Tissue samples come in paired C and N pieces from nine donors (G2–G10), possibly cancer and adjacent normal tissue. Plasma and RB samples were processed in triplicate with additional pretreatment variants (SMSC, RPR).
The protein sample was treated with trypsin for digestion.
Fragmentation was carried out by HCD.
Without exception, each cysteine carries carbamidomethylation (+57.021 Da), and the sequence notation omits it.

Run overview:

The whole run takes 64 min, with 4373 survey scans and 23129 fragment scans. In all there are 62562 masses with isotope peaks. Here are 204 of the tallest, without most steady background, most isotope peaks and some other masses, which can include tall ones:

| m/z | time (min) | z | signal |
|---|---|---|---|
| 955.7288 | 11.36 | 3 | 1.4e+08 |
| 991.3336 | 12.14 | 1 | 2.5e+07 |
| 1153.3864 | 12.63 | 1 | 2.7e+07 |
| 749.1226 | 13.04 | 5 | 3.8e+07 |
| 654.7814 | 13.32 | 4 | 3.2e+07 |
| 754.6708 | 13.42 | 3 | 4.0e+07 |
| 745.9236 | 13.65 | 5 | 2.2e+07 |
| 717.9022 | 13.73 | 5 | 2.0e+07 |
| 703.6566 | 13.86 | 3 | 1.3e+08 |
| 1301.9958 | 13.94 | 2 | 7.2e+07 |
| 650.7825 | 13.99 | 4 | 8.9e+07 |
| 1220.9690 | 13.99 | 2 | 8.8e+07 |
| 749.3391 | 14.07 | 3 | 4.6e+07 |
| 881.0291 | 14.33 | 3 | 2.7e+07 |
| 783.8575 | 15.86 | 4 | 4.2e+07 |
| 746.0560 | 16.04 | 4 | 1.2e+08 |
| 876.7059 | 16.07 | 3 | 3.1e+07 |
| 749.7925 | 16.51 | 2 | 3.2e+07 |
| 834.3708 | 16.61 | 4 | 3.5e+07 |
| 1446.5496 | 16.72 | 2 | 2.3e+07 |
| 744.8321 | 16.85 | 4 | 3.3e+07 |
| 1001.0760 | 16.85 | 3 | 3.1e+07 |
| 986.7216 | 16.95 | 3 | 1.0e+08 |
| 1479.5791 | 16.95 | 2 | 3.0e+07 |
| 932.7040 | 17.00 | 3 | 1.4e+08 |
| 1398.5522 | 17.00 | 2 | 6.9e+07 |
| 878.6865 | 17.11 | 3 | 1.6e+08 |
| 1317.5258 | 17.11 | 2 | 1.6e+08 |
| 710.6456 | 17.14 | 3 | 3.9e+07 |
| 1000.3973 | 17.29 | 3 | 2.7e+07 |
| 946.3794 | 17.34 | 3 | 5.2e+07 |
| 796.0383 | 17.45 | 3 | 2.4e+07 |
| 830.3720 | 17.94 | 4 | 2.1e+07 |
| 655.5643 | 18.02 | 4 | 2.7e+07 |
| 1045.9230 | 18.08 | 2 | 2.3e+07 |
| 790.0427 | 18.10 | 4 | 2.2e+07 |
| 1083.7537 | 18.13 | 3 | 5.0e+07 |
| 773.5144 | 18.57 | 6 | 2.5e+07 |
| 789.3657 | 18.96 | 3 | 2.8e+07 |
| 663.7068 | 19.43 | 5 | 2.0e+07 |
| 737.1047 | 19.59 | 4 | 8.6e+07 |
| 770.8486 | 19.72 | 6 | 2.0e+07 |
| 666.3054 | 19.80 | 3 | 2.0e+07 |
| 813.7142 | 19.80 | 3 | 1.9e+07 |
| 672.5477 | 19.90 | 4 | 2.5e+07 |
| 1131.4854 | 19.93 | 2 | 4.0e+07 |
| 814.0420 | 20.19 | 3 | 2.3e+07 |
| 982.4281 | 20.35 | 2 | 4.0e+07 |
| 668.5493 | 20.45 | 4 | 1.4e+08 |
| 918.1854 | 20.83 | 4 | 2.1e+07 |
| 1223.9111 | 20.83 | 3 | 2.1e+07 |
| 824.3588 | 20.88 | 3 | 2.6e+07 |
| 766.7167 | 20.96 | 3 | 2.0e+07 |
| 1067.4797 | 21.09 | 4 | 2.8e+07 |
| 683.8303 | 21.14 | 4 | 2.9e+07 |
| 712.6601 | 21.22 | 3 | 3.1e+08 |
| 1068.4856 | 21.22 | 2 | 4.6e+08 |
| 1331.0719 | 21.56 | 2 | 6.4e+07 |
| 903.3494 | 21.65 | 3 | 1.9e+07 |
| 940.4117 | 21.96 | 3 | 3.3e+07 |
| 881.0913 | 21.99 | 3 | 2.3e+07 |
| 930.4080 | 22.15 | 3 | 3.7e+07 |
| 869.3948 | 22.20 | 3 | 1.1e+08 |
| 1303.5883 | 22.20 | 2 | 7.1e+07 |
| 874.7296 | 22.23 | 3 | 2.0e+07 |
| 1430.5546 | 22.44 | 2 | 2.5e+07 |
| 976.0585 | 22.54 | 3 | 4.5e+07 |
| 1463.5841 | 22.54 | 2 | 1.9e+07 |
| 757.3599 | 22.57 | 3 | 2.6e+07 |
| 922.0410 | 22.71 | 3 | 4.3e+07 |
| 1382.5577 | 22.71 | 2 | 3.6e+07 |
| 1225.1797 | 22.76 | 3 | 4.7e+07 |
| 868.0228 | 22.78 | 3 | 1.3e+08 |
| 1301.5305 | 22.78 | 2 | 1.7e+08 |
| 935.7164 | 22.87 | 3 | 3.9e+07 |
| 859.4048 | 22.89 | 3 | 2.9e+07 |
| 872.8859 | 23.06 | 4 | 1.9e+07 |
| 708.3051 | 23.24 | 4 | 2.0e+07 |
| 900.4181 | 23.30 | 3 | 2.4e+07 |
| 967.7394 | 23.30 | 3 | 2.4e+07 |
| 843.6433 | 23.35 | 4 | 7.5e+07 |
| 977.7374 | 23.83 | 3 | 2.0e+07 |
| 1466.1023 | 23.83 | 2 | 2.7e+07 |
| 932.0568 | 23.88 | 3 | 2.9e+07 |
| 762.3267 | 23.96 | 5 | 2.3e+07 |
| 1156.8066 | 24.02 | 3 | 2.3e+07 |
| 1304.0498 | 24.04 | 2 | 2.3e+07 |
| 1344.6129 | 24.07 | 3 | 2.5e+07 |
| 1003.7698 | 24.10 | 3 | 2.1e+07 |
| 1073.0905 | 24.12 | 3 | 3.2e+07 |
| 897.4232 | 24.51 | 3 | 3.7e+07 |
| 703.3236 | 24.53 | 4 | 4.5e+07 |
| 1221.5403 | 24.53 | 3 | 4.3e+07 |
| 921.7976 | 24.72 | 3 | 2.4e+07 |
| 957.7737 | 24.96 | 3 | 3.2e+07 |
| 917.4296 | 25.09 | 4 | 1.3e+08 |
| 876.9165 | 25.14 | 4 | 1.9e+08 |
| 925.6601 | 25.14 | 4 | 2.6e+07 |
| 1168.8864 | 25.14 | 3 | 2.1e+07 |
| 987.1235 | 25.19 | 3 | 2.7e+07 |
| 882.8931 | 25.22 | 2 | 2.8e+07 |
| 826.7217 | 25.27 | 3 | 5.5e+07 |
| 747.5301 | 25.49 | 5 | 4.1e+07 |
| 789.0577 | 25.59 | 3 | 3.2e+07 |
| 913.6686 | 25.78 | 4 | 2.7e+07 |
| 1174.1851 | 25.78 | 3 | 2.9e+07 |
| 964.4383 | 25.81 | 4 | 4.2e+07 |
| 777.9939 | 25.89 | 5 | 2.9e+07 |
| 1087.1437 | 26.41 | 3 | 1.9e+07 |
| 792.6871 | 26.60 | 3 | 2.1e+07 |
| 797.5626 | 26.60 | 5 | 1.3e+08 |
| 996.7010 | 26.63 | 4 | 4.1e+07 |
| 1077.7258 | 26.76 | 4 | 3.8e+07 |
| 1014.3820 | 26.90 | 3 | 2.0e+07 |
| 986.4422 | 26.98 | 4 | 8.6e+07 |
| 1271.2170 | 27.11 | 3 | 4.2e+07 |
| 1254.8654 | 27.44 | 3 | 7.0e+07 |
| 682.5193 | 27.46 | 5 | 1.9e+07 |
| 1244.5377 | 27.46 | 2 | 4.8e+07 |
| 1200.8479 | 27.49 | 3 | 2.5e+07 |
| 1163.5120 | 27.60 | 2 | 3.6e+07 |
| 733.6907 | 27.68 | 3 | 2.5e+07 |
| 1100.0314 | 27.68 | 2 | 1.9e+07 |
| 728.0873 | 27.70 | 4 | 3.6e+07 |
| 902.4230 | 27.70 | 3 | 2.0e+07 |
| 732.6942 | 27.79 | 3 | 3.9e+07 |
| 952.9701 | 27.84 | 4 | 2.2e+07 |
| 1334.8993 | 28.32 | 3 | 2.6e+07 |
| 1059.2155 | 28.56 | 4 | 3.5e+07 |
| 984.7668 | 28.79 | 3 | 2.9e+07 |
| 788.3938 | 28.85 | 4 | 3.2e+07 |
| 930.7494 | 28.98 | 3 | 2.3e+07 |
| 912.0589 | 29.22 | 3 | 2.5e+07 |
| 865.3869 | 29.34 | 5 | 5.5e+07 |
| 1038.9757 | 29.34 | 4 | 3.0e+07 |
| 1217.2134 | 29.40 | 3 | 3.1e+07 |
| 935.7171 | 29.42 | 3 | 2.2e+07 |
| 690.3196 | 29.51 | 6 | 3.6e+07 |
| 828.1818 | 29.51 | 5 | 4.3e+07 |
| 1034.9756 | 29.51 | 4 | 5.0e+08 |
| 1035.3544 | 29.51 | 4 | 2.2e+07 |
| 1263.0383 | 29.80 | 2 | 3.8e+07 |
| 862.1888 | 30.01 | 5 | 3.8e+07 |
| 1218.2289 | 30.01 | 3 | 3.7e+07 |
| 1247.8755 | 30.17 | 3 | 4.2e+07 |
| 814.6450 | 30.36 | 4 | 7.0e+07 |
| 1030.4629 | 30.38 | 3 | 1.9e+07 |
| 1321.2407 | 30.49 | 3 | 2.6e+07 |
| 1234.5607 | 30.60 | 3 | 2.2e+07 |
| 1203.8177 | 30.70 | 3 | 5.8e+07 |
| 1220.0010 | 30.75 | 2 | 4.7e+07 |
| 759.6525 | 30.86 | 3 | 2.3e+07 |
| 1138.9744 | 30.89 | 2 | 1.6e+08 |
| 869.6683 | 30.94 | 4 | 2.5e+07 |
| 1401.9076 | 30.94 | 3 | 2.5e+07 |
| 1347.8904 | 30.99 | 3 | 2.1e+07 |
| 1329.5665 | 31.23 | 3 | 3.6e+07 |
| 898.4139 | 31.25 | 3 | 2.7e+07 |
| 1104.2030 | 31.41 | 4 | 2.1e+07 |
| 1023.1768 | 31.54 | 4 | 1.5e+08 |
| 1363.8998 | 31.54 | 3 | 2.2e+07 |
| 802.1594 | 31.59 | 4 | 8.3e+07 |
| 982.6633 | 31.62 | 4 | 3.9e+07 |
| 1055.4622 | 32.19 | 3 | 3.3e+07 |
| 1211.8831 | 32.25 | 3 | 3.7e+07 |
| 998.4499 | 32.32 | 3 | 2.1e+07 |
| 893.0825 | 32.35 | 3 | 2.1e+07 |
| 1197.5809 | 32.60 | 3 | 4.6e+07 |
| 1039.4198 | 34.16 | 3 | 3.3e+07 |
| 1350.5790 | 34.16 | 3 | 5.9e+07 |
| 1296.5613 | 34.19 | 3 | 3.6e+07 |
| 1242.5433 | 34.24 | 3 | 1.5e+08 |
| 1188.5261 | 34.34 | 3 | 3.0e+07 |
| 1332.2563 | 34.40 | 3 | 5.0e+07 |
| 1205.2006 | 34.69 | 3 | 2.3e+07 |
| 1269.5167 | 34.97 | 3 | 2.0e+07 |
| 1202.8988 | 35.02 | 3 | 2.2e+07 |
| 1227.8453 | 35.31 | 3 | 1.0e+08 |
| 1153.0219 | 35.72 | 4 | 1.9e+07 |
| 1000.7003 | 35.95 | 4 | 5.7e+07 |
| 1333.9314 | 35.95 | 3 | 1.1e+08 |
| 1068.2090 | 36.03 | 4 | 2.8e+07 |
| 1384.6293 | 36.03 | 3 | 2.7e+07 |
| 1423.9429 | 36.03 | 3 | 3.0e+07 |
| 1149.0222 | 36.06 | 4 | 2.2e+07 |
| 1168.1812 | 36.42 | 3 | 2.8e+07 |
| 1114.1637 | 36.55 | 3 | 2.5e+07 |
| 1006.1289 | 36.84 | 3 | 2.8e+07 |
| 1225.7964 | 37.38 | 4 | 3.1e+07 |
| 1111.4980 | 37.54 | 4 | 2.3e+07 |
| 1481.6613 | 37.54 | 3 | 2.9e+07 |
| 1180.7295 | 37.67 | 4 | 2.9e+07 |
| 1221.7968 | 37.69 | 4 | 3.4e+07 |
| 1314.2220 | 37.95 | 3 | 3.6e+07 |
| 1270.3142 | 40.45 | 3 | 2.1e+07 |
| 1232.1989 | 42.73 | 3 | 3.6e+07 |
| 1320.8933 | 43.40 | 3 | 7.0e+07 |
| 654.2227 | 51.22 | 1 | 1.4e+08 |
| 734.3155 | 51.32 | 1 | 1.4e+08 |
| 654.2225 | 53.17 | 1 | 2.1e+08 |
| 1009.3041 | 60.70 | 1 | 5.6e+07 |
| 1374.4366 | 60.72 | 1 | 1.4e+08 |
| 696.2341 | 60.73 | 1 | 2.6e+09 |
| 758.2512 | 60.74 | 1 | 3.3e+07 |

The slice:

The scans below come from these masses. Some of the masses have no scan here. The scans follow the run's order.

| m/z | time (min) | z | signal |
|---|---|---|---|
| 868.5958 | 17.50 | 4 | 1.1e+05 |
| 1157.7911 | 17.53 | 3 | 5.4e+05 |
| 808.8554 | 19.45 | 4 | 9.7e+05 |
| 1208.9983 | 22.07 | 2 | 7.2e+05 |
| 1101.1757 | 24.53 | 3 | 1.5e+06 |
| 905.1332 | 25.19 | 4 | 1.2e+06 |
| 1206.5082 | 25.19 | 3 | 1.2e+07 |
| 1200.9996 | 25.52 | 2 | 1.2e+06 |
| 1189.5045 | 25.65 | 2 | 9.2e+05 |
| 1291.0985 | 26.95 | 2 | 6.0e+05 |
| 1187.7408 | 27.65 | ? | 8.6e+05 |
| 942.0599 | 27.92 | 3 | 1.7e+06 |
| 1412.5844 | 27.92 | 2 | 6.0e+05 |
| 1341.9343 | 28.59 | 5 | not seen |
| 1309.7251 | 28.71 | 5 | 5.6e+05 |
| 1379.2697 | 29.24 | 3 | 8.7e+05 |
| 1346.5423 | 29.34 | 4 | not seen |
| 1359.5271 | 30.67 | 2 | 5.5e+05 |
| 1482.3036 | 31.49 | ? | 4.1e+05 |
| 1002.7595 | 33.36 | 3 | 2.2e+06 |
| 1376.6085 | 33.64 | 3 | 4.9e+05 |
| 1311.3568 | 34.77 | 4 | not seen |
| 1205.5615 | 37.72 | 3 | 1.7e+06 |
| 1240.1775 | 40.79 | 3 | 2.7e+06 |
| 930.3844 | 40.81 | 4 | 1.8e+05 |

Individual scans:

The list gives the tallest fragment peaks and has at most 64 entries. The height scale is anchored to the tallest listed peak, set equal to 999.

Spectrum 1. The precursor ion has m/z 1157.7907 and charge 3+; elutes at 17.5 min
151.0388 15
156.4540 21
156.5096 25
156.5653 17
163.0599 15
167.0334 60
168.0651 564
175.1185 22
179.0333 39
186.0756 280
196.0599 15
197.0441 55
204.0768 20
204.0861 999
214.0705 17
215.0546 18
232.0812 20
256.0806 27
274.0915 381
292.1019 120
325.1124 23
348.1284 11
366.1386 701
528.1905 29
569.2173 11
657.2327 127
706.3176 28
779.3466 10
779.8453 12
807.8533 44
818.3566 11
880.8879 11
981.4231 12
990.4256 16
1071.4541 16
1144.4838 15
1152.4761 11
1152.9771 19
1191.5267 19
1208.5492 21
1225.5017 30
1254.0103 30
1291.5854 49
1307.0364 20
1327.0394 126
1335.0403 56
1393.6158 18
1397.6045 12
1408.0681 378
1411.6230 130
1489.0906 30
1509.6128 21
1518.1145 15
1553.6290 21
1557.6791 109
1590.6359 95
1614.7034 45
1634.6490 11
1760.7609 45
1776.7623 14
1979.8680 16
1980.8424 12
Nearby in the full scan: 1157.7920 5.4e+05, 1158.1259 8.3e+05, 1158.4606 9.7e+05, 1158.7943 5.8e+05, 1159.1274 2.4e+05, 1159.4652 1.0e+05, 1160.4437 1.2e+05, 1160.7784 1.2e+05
Fragment assignments: y1 175.1185; y7 818.3566; y8 981.4231; oxonium HexNAc-2H2O 168.0651; oxonium HexNAc-H2O 186.0756; oxonium HexNAc 204.0861; oxonium NeuAc-H2O 274.0915; oxonium NeuAc 292.1019; oxonium HexHexNAc 366.1386; oxonium Hex2HexNAc 528.1905; oxonium HexHexNAcNeuAc 657.2327; Y1^2 706.3176; Y1+Fuc^2 779.3466; Y2^2 807.8533; Y2+Fuc^2 880.8879; Y0 1208.5492; Y1 1411.6230; Y1+Fuc 1557.6791; Y2 1614.7034; Y2+Fuc 1760.7609; Y3 1776.7623; Y1+Fuc^2 iso1 779.8453
Interpretation: IN(HexNAc5Hex5Fuc1NeuAc1)YSCTTGHR
Match confidence: 90%
Alternatives: none close

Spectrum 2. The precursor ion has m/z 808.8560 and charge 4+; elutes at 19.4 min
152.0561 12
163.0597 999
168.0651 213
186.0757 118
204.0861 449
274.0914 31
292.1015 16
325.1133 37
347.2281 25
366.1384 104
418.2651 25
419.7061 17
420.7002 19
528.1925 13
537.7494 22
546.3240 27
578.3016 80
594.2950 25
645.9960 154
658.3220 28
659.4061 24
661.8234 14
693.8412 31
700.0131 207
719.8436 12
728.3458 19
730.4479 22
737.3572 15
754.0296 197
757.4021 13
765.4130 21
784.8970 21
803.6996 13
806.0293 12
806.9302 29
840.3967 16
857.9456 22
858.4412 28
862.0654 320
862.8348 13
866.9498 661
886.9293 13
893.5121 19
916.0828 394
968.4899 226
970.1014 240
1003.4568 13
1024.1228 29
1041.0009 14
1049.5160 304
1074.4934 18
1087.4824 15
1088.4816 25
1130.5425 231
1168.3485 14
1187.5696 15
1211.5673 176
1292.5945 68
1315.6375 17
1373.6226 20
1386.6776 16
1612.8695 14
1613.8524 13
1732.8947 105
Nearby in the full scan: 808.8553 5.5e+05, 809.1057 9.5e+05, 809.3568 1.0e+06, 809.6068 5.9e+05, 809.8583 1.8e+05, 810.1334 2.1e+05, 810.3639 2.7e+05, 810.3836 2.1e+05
Fragment assignments: y3 347.2281; y4 418.2651; y5 546.3240; y6 659.4061; y7 730.4479; y8 893.5121; oxonium HexNAc-2H2O 168.0651; oxonium HexNAc-H2O 186.0757; oxonium HexNAc 204.0861; oxonium HexHexNAc 366.1384; oxonium Hex2HexNAc 528.1925; Y1^3 578.3016; Y2^3 645.9960; Y3^3 700.0131; Y4^3 754.0296; Y0^2 765.4130; Y1^2 866.9498; Y2^2 968.4899; Y3^2 1049.5160; Y4^2 1130.5425; Y5^2 1211.5673; Y1 1732.8947
Interpretation: RNQTHYALQASLK with an N-glycan of about 1703 Da, composition not settled
Match confidence: 90%
Alternatives: none close

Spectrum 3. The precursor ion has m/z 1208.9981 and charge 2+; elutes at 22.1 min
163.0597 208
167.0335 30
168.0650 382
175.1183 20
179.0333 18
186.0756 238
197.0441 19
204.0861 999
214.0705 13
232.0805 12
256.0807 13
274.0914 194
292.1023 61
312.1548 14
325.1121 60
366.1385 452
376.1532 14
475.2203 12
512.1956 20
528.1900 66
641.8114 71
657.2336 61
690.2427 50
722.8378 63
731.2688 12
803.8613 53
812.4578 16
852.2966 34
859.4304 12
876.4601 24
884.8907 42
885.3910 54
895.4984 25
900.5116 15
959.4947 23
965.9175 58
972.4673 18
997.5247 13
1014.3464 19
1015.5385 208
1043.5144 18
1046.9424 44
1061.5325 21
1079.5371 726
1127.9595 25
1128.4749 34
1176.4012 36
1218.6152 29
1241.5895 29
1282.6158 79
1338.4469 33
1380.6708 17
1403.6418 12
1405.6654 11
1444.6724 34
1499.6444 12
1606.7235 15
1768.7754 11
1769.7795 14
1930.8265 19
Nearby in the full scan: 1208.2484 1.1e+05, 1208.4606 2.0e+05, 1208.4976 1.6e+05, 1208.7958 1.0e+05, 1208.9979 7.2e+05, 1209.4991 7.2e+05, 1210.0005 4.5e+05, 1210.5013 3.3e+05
Fragment assignments: y1 175.1183; b3 376.1532; b4 475.2203; b3-CH4SO 312.1548; oxonium HexNAc-2H2O 168.0650; oxonium HexNAc-H2O 186.0756; oxonium HexNAc 204.0861; oxonium HexHexNAc 366.1385; oxonium Hex2HexNAc 528.1900; Y2^2 641.8114; Y3^2 722.8378; Y4^2 803.8613; Y0 876.4601; Y5^2 884.8907; Y1 1079.5371; Y2 1282.6158; Y3 1444.6724; Y4 1606.7235; Y5 1768.7754; Y5^2 iso1 885.3910; Y5 iso1 1769.7795
Interpretation: DLM(ox)VINR, glycosylated (about 1541 Da of glycan, composition uncertain)
Match confidence: 90%
Alternatives: none close

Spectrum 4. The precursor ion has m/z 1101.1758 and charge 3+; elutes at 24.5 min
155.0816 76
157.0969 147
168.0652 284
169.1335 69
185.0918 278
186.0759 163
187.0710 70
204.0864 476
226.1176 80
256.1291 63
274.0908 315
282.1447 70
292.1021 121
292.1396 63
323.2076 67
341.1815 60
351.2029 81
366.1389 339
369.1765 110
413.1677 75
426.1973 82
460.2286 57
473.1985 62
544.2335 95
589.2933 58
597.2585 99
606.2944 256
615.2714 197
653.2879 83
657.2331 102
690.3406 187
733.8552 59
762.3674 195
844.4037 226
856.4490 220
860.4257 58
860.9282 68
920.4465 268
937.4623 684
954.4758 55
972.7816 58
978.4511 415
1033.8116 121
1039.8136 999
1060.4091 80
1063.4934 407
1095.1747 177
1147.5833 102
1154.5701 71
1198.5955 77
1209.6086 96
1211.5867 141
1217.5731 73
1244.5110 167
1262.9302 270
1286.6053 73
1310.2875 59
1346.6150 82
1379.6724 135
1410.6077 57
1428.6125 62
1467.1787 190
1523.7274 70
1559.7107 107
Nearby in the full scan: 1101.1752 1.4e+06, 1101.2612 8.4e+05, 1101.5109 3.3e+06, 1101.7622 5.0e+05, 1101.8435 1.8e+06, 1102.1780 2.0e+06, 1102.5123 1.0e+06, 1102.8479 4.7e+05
Fragment assignments: y6 653.2879; y9 920.4465; y12 1211.5867; y12^2 606.2944; y14 1379.6724; y14^2 690.3406; y15^2 733.8552; y16 1523.7274; y16^2 762.3674; y18^2 860.4257; y20^2 937.4623; y28^2 1217.5731; y32^2 1346.6150; y35^2 1467.1787; y37^3 1039.8136; y38^3 1063.4934; b2 185.0918; b3 282.1447; b4 369.1765; y6-CH4SO 589.2933; y9-CH4SO 856.4490; y12-CH4SO 1147.5833; a2 157.0969; a4 341.1815; precursor-H2O^3 1095.1747; int. APG 226.1176; int. APS 256.1291; int. PGH 292.1396; int. PGPV 351.2029; int. PSPSG 426.1973; int. PAPGH 460.2286; y18^2 iso1 860.9282
Interpretation: (ac)-AAPSPSGGGGSGGGSGSGTPGPVGSPAPGHPAVSSM(ox)QGK
Match confidence: 90%
Alternatives: none close

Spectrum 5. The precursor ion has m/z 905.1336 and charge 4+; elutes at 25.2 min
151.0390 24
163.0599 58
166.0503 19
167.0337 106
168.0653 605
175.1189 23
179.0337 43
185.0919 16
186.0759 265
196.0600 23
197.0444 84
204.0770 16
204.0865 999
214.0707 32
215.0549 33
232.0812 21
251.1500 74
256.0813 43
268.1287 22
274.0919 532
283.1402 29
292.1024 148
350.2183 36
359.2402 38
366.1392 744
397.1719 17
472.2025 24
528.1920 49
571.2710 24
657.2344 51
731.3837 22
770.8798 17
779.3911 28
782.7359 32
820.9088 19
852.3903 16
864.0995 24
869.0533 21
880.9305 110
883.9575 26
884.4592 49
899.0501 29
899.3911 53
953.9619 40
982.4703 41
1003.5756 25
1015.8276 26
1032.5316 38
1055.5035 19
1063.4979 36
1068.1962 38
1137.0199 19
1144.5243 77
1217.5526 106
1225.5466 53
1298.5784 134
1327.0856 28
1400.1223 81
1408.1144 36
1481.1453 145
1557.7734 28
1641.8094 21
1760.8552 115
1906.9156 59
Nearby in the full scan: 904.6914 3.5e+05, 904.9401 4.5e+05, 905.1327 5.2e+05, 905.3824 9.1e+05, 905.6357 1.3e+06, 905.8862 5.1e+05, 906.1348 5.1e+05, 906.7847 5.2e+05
Fragment assignments: y1 175.1189; y3 359.2402; b2 251.1500; b3 350.2183; oxonium HexNAc-2H2O 168.0653; oxonium HexNAc-H2O 186.0759; oxonium HexNAc 204.0865; oxonium NeuAc-H2O 274.0919; oxonium NeuAc 292.1024; oxonium HexHexNAc 366.1392; oxonium Hex2HexNAc 528.1920; oxonium HexHexNAcNeuAc 657.2344; Y0^2 779.3911; Y1^2 880.9305; Y1+Fuc^2 953.9619; Y2^2 982.4703; Y2+Fuc^2 1055.5035; Y3^2 1063.4979; Y4^2 1144.5243; Y5^2 1225.5466; Y0 1557.7734; Y1 1760.8552; Y1+Fuc 1906.9156
Interpretation: LHVGNYN(HexNAc4Hex5Fuc1NeuAc1)GTAGDALR
Match confidence: 90%
Alternatives: none close

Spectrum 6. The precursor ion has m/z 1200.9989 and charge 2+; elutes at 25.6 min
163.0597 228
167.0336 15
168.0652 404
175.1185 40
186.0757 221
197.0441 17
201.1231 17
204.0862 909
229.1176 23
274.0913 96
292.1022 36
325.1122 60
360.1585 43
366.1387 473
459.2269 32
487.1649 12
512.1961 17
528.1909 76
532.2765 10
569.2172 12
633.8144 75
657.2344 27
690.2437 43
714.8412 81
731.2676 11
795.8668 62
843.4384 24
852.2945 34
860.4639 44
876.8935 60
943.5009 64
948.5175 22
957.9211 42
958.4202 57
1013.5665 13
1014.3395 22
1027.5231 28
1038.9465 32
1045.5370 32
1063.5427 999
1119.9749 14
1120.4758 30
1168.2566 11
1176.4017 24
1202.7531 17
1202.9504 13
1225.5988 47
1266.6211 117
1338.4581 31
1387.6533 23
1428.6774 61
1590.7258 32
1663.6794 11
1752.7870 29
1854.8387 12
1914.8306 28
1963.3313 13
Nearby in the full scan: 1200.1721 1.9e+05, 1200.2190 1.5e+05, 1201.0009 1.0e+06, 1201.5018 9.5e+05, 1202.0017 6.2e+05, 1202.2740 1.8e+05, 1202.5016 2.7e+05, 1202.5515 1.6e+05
Fragment assignments: y1 175.1185; b2 229.1176; b3 360.1585; b4 459.2269; a2 201.1231; oxonium HexNAc-2H2O 168.0652; oxonium HexNAc-H2O 186.0757; oxonium HexNAc 204.0862; oxonium HexHexNAc 366.1387; oxonium Hex2HexNAc 528.1909; Y1^2 532.2765; Y2^2 633.8144; Y3^2 714.8412; Y4^2 795.8668; Y0 860.4639; Y5^2 876.8935; Y1 1063.5427; Y2 1266.6211; Y3 1428.6774; Y4 1590.7258; Y5 1752.7870
Interpretation: DLMVINR, glycosylated (about 1541 Da of glycan, composition uncertain)
Match confidence: 90%
Alternatives: none close

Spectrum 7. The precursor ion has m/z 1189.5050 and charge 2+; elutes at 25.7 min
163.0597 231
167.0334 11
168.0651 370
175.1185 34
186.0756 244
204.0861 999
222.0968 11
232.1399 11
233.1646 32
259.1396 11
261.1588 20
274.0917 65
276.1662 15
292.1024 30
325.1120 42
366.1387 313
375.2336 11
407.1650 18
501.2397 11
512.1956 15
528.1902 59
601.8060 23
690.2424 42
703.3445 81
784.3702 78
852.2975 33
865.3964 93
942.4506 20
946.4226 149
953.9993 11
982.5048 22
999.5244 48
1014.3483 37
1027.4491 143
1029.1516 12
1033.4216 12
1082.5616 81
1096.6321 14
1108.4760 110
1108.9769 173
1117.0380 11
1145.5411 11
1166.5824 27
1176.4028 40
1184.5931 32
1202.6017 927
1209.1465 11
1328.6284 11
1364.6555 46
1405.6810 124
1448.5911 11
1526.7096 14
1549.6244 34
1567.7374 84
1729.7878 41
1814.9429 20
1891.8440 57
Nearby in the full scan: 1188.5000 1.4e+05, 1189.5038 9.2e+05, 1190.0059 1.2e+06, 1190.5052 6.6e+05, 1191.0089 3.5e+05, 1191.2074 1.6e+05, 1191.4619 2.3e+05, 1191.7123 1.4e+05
Fragment assignments: y1 175.1185; y2 276.1662; y3 375.2336; b2 261.1588; y2-NH3 259.1396; a2 233.1646; oxonium HexNAc-2H2O 168.0651; oxonium HexNAc-H2O 186.0756; oxonium HexNAc 204.0861; oxonium HexHexNAc 366.1387; oxonium Hex2HexNAc 528.1902; Y1^2 601.8060; Y2^2 703.3445; Y3^2 784.3702; Y4^2 865.3964; Y5^2 946.4226; Y0 999.5244; Y1 1202.6017; Y2 1405.6810; Y3 1567.7374; Y4 1729.7878; Y5 1891.8440
Interpretation: FLSYNVTR with an N-glycan of about 1378 Da, composition not settled
Match confidence: 90%
Alternatives: none close

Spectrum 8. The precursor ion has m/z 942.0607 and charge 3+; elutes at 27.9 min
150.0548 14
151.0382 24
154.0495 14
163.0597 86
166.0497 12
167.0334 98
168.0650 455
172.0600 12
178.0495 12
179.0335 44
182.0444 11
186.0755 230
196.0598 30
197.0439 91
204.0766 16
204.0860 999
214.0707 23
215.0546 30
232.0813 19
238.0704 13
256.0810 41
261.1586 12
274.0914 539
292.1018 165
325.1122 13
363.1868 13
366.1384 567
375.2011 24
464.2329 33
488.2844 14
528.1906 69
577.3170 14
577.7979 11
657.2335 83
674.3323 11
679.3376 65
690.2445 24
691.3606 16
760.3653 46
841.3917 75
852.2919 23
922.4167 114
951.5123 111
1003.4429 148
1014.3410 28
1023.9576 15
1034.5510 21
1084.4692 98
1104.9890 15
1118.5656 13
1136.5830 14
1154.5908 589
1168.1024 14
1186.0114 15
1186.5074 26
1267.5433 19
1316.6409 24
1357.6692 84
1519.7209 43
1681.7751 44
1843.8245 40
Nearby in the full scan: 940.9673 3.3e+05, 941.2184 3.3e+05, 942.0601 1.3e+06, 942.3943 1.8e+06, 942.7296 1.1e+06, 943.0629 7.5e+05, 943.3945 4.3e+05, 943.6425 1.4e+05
Fragment assignments: y3 363.1868; y4 464.2329; y5 577.3170; y6 691.3606; b2 261.1586; b3 375.2011; b4 488.2844; y6-NH3 674.3323; oxonium HexNAc-2H2O 168.0650; oxonium HexNAc-H2O 186.0755; oxonium HexNAc 204.0860; oxonium NeuAc-H2O 274.0914; oxonium NeuAc 292.1018; oxonium HexHexNAc 366.1384; oxonium Hex2HexNAc 528.1906; Y1^2 577.7979; oxonium HexHexNAcNeuAc 657.2335; Y2^2 679.3376; Y3^2 760.3653; Y4^2 841.3917; Y5^2 922.4167; Y0 951.5123; Y1 1154.5908; Y2 1357.6692; Y3 1519.7209; Y4 1681.7751; Y5 1843.8245
Interpretation: FLN(HexNAc3Hex6NeuAc1)LTSEK
Match confidence: 90%
Alternatives: none close

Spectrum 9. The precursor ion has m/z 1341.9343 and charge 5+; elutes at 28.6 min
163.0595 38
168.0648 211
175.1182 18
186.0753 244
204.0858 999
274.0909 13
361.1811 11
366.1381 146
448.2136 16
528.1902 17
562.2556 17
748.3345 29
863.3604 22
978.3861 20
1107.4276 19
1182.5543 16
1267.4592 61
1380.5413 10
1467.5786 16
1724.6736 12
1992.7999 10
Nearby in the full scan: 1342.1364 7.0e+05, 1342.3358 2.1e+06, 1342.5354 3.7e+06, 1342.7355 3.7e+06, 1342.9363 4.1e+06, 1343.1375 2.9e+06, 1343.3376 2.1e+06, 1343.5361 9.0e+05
Fragment assignments: none made
Interpretation: unknown

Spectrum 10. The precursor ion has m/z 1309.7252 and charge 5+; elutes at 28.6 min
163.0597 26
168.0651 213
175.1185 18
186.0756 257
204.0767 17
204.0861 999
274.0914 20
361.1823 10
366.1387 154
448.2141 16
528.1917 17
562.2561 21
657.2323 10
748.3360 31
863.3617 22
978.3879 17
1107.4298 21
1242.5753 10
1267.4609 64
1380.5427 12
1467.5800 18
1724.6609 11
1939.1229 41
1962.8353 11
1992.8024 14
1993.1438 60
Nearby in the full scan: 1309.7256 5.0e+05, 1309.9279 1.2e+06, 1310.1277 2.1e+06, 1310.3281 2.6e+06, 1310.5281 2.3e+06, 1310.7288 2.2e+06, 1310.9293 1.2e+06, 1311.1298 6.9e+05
Fragment assignments: none made
Interpretation: no peptide assigned

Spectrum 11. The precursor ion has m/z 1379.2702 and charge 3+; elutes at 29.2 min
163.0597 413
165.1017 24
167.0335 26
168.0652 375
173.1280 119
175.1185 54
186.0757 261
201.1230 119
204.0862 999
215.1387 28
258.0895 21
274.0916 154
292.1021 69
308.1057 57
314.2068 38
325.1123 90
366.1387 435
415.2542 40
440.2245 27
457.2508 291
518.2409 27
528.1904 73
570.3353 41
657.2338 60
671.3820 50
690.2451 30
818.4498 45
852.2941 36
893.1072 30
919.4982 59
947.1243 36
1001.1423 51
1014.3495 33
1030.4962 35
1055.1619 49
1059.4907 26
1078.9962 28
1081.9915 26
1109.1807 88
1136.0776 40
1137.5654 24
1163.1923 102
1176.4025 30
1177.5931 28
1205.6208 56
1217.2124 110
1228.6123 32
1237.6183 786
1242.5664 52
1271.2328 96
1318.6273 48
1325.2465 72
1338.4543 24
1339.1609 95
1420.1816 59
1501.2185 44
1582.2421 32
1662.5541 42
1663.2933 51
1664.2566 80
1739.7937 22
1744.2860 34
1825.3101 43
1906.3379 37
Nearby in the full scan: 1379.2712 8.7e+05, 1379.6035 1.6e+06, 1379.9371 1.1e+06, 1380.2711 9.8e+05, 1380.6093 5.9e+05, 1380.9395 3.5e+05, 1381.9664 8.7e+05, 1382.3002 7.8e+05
Fragment assignments: y1 175.1185; y4 457.2508; y5 570.3353; y6 671.3820; y7 818.4498; y8 919.4982; b2 201.1230; b3 314.2068; b4 415.2542; y4-NH3 440.2245; a2 173.1280; oxonium HexNAc-2H2O 168.0652; oxonium HexNAc-H2O 186.0757; oxonium HexNAc 204.0862; oxonium HexHexNAc 366.1387; oxonium Hex2HexNAc 528.1904; Y2^3 893.1072; Y3^3 947.1243; Y4^3 1001.1423; Y5^3 1055.1619; Y0^2 1136.0776; Y1^2 1237.6183; Y2^2 1339.1609; Y3^2 1420.1816; Y4^2 1501.2185; Y5^2 1582.2421; int. LT 215.1387
Interpretation: TVLTPATNHM(ox)GNVTFTIPANR plus an N-glycan near 1865 Da; its composition is open
Match confidence: 90%
Alternatives: none close

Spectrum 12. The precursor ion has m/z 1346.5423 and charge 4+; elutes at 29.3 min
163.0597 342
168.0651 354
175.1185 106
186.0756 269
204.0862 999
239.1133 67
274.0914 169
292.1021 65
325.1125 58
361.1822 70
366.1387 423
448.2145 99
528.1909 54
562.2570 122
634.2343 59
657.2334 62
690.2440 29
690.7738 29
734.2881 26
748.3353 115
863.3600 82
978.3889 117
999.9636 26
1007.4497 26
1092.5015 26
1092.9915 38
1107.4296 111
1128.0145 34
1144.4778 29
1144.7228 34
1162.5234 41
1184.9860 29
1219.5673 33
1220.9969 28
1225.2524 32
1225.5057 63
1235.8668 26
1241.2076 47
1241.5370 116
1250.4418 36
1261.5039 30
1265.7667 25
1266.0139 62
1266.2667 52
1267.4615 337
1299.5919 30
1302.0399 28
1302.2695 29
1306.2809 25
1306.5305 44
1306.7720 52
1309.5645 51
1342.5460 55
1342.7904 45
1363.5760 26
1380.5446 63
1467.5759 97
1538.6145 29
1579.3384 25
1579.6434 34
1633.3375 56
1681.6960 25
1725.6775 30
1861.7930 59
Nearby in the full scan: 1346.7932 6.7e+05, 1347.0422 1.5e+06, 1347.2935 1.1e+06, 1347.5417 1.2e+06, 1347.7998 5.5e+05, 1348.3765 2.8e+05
Fragment assignments: none made
Interpretation: none found

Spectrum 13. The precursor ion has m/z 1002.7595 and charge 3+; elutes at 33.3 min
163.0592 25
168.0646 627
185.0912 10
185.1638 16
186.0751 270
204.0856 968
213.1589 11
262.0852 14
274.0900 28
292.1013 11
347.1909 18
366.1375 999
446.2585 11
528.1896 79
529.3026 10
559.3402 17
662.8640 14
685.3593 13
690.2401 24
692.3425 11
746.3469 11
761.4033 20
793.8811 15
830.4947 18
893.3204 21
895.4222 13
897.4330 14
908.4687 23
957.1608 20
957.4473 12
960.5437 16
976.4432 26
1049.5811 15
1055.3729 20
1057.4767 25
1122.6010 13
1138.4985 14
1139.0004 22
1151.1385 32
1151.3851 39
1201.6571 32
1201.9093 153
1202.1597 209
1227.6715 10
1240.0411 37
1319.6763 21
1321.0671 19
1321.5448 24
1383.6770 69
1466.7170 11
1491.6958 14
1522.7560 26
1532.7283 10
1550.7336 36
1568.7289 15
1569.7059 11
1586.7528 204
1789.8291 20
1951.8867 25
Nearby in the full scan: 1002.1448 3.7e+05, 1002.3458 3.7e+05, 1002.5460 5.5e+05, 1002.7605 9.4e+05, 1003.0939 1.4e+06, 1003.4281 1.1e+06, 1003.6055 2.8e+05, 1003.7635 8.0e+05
Fragment assignments: y3 347.1909; y4 446.2585; y5 559.3402; y7 761.4033; y8 908.4687; y10 1122.6010; b2 262.0852; oxonium HexNAc-2H2O 168.0646; oxonium HexNAc-H2O 186.0751; oxonium HexNAc 204.0856; oxonium HexHexNAc 366.1375; oxonium Hex2HexNAc 528.1896; Y0^2 692.3425; Y1^2 793.8811; Y2^2 895.4222; Y3^2 976.4432; Y4^2 1057.4767; Y5^2 1138.4985; Y0 1383.6770; Y1 1586.7528; Y2 1789.8291; Y3 1951.8867; int. LV-CO 185.1638; int. LV 213.1589; Y5^2 iso1 1139.0004
Interpretation: NM(ox)TLFSDLVAEK plus an N-glycan near 1623 Da; its composition is open
Match confidence: 90%
Alternatives: none close

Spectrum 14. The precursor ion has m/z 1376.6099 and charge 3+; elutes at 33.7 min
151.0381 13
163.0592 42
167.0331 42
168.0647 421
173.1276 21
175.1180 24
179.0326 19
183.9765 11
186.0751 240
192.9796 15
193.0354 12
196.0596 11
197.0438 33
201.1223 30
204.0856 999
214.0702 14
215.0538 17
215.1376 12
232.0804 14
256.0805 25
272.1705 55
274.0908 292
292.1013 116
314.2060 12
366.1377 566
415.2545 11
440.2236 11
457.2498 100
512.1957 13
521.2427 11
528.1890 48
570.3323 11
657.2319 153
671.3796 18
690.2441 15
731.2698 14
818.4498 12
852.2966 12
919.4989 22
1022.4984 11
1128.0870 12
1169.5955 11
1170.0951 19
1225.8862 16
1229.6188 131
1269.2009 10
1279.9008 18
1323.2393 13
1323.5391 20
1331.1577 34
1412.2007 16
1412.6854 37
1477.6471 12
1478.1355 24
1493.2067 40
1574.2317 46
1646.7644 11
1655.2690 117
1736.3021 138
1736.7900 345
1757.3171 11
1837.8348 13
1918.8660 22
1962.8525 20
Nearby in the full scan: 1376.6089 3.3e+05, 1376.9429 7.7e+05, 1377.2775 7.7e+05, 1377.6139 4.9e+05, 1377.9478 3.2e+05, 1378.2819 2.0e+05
Fragment assignments: none made
Interpretation: unknown

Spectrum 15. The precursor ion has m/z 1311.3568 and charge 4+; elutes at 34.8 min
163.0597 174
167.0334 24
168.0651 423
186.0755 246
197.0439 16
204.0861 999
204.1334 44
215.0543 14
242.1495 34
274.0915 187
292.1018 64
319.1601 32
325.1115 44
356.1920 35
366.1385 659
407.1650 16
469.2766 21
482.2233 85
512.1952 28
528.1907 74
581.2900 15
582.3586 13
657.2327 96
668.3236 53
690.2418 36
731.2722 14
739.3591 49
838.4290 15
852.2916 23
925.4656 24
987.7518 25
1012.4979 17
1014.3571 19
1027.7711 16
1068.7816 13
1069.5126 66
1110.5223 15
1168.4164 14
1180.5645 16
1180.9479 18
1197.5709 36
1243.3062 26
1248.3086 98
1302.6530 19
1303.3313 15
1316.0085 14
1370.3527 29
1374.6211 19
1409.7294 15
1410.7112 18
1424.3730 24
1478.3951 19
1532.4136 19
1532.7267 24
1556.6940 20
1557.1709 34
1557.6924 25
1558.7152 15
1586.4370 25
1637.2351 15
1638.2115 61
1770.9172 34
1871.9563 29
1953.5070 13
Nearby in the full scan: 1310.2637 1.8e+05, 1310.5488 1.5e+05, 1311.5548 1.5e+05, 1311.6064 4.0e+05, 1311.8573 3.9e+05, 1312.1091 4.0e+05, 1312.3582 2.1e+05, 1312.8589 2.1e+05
Fragment assignments: y2 204.1334; y3 319.1601; y4 482.2233; y5 581.2900; y6 668.3236; y7 739.3591; y8 838.4290; y9 925.4656; y10 1012.4979; y11 1069.5126; y12 1197.5709; y14 1409.7294; b2 242.1495; b3 356.1920; b4 469.2766; b5 582.3586; oxonium HexNAc-2H2O 168.0651; oxonium HexNAc-H2O 186.0755; oxonium HexNAc 204.0861; oxonium HexHexNAc 366.1385; oxonium Hex2HexNAc 528.1907; Y3^4 1027.7711; Y1^3 1248.3086; Y1^2 1871.9563
Interpretation: IQNILSEKPTVTTVYANNGSVLQGSSVASVYDGK with an N-glycan of about 1703 Da, composition not settled
Match confidence: 90%
Alternatives: none close

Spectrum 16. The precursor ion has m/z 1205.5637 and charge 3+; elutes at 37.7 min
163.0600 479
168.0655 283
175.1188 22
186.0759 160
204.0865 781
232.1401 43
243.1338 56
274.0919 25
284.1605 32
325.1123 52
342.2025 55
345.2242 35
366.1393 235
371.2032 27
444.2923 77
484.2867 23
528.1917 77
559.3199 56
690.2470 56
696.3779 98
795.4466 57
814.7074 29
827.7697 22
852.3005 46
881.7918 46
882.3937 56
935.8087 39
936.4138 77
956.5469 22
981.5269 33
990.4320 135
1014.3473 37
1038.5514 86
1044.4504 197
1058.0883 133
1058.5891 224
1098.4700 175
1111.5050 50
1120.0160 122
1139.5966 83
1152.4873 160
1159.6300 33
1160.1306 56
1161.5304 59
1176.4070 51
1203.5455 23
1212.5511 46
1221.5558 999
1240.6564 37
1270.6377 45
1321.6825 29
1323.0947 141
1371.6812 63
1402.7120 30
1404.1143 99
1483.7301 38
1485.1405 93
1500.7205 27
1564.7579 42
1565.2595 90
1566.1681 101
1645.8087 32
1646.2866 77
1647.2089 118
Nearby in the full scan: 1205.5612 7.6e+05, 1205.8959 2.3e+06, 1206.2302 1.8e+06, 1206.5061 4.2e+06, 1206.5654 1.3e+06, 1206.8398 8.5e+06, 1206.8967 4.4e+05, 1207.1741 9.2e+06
Fragment assignments: y3 371.2032; y4 484.2867; b2 243.1338; b3 342.2025; b10-NH3 1038.5514; oxonium HexNAc-2H2O 168.0655; oxonium HexNAc-H2O 186.0759; oxonium HexNAc 204.0865; oxonium HexHexNAc 366.1393; oxonium Hex2HexNAc 528.1917; Y0^2 956.5469; Y1^2 1058.0883; Y2^2 1159.6300; Y3^2 1240.6564; Y4^2 1321.6825; Y5^2 1402.7120; Y1^2 iso1 1058.5891; Y2^2 iso1 1160.1306
Interpretation: IEVLVSN(HexNAc2Hex8)ATQFIILHSK
Match confidence: 90%
Alternatives: none close

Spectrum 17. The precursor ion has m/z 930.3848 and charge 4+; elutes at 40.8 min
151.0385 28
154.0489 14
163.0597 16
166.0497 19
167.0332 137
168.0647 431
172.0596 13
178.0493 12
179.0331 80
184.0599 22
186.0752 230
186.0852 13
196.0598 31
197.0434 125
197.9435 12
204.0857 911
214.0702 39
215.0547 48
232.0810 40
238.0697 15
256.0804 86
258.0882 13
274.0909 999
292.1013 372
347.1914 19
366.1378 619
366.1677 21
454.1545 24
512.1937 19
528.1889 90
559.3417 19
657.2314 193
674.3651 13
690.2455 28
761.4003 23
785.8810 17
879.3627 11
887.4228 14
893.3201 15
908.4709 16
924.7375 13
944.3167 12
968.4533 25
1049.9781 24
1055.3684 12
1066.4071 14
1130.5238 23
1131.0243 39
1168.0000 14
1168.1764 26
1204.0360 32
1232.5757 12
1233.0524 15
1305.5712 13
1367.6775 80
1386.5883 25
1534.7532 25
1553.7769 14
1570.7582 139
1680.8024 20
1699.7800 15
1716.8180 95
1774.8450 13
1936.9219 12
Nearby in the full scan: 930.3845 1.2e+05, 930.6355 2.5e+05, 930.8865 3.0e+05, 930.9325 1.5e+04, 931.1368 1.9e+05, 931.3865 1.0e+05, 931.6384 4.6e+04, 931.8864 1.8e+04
Fragment assignments: y3 347.1914; y5 559.3417; y6 674.3651; y7 761.4003; y8 908.4709; oxonium HexNAc-2H2O 168.0647; oxonium HexNAc-H2O 186.0752; oxonium HexNAc 204.0857; oxonium NeuAc-H2O 274.0909; oxonium NeuAc 292.1013; oxonium HexHexNAc 366.1378; oxonium HexHexNAcFuc 512.1937; oxonium Hex2HexNAc 528.1889; oxonium HexHexNAcNeuAc 657.2314; Y1^2 785.8810; Y2^2 887.4228; Y3^2 968.4533; Y0 1367.6775; Y1 1570.7582; Y1+Fuc 1716.8180
Interpretation: N(HexNAc4Hex5Fuc1NeuAc2)MTLFSDLVAEK
Match confidence: 90%
Alternatives: none close

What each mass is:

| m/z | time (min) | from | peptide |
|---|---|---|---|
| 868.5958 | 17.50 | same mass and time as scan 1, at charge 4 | IN(HexNAc5Hex5Fuc1NeuAc1)YSCTTGHR |
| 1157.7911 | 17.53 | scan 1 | IN(HexNAc5Hex5Fuc1NeuAc1)YSCTTGHR |
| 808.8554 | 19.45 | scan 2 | RNQTHYALQASLK plus an N-glycan near 1703 Da; its composition is open |
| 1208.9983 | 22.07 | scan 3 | DLM(ox)VINR plus an N-glycan near 1541 Da; its composition is open |
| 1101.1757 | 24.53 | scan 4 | (ac)-AAPSPSGGGGSGGGSGSGTPGPVGSPAPGHPAVSSM(ox)QGK |
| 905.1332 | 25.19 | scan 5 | LHVGNYN(HexNAc4Hex5Fuc1NeuAc1)GTAGDALR |
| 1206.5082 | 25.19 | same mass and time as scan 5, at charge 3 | LHVGNYN(HexNAc4Hex5Fuc1NeuAc1)GTAGDALR |
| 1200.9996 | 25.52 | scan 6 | DLMVINR with an N-glycan of about 1541 Da, composition not settled |
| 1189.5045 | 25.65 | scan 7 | FLSYNVTR with an N-glycan of about 1378 Da, composition not settled |
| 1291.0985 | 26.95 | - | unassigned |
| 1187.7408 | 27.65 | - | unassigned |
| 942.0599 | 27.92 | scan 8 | FLN(HexNAc3Hex6NeuAc1)LTSEK |
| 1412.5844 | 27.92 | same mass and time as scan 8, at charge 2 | FLN(HexNAc3Hex6NeuAc1)LTSEK |
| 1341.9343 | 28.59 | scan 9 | unassigned |
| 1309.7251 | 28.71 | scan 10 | unassigned |
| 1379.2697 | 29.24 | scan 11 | TVLTPATNHM(ox)GNVTFTIPANR carrying about 1865 Da of N-glycan of unsettled composition |
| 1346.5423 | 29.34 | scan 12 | unassigned |
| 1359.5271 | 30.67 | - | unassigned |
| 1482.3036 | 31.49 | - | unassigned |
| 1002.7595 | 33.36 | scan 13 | NM(ox)TLFSDLVAEK plus an N-glycan near 1623 Da; its composition is open |
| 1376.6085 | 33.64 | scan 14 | unassigned |
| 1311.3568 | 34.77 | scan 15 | IQNILSEKPTVTTVYANNGSVLQGSSVASVYDGK carrying about 1703 Da of N-glycan of unsettled composition |
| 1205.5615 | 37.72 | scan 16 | IEVLVSN(HexNAc2Hex8)ATQFIILHSK |
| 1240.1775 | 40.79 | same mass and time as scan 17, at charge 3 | N(HexNAc4Hex5Fuc1NeuAc2)MTLFSDLVAEK |
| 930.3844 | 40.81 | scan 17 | N(HexNAc4Hex5Fuc1NeuAc2)MTLFSDLVAEK |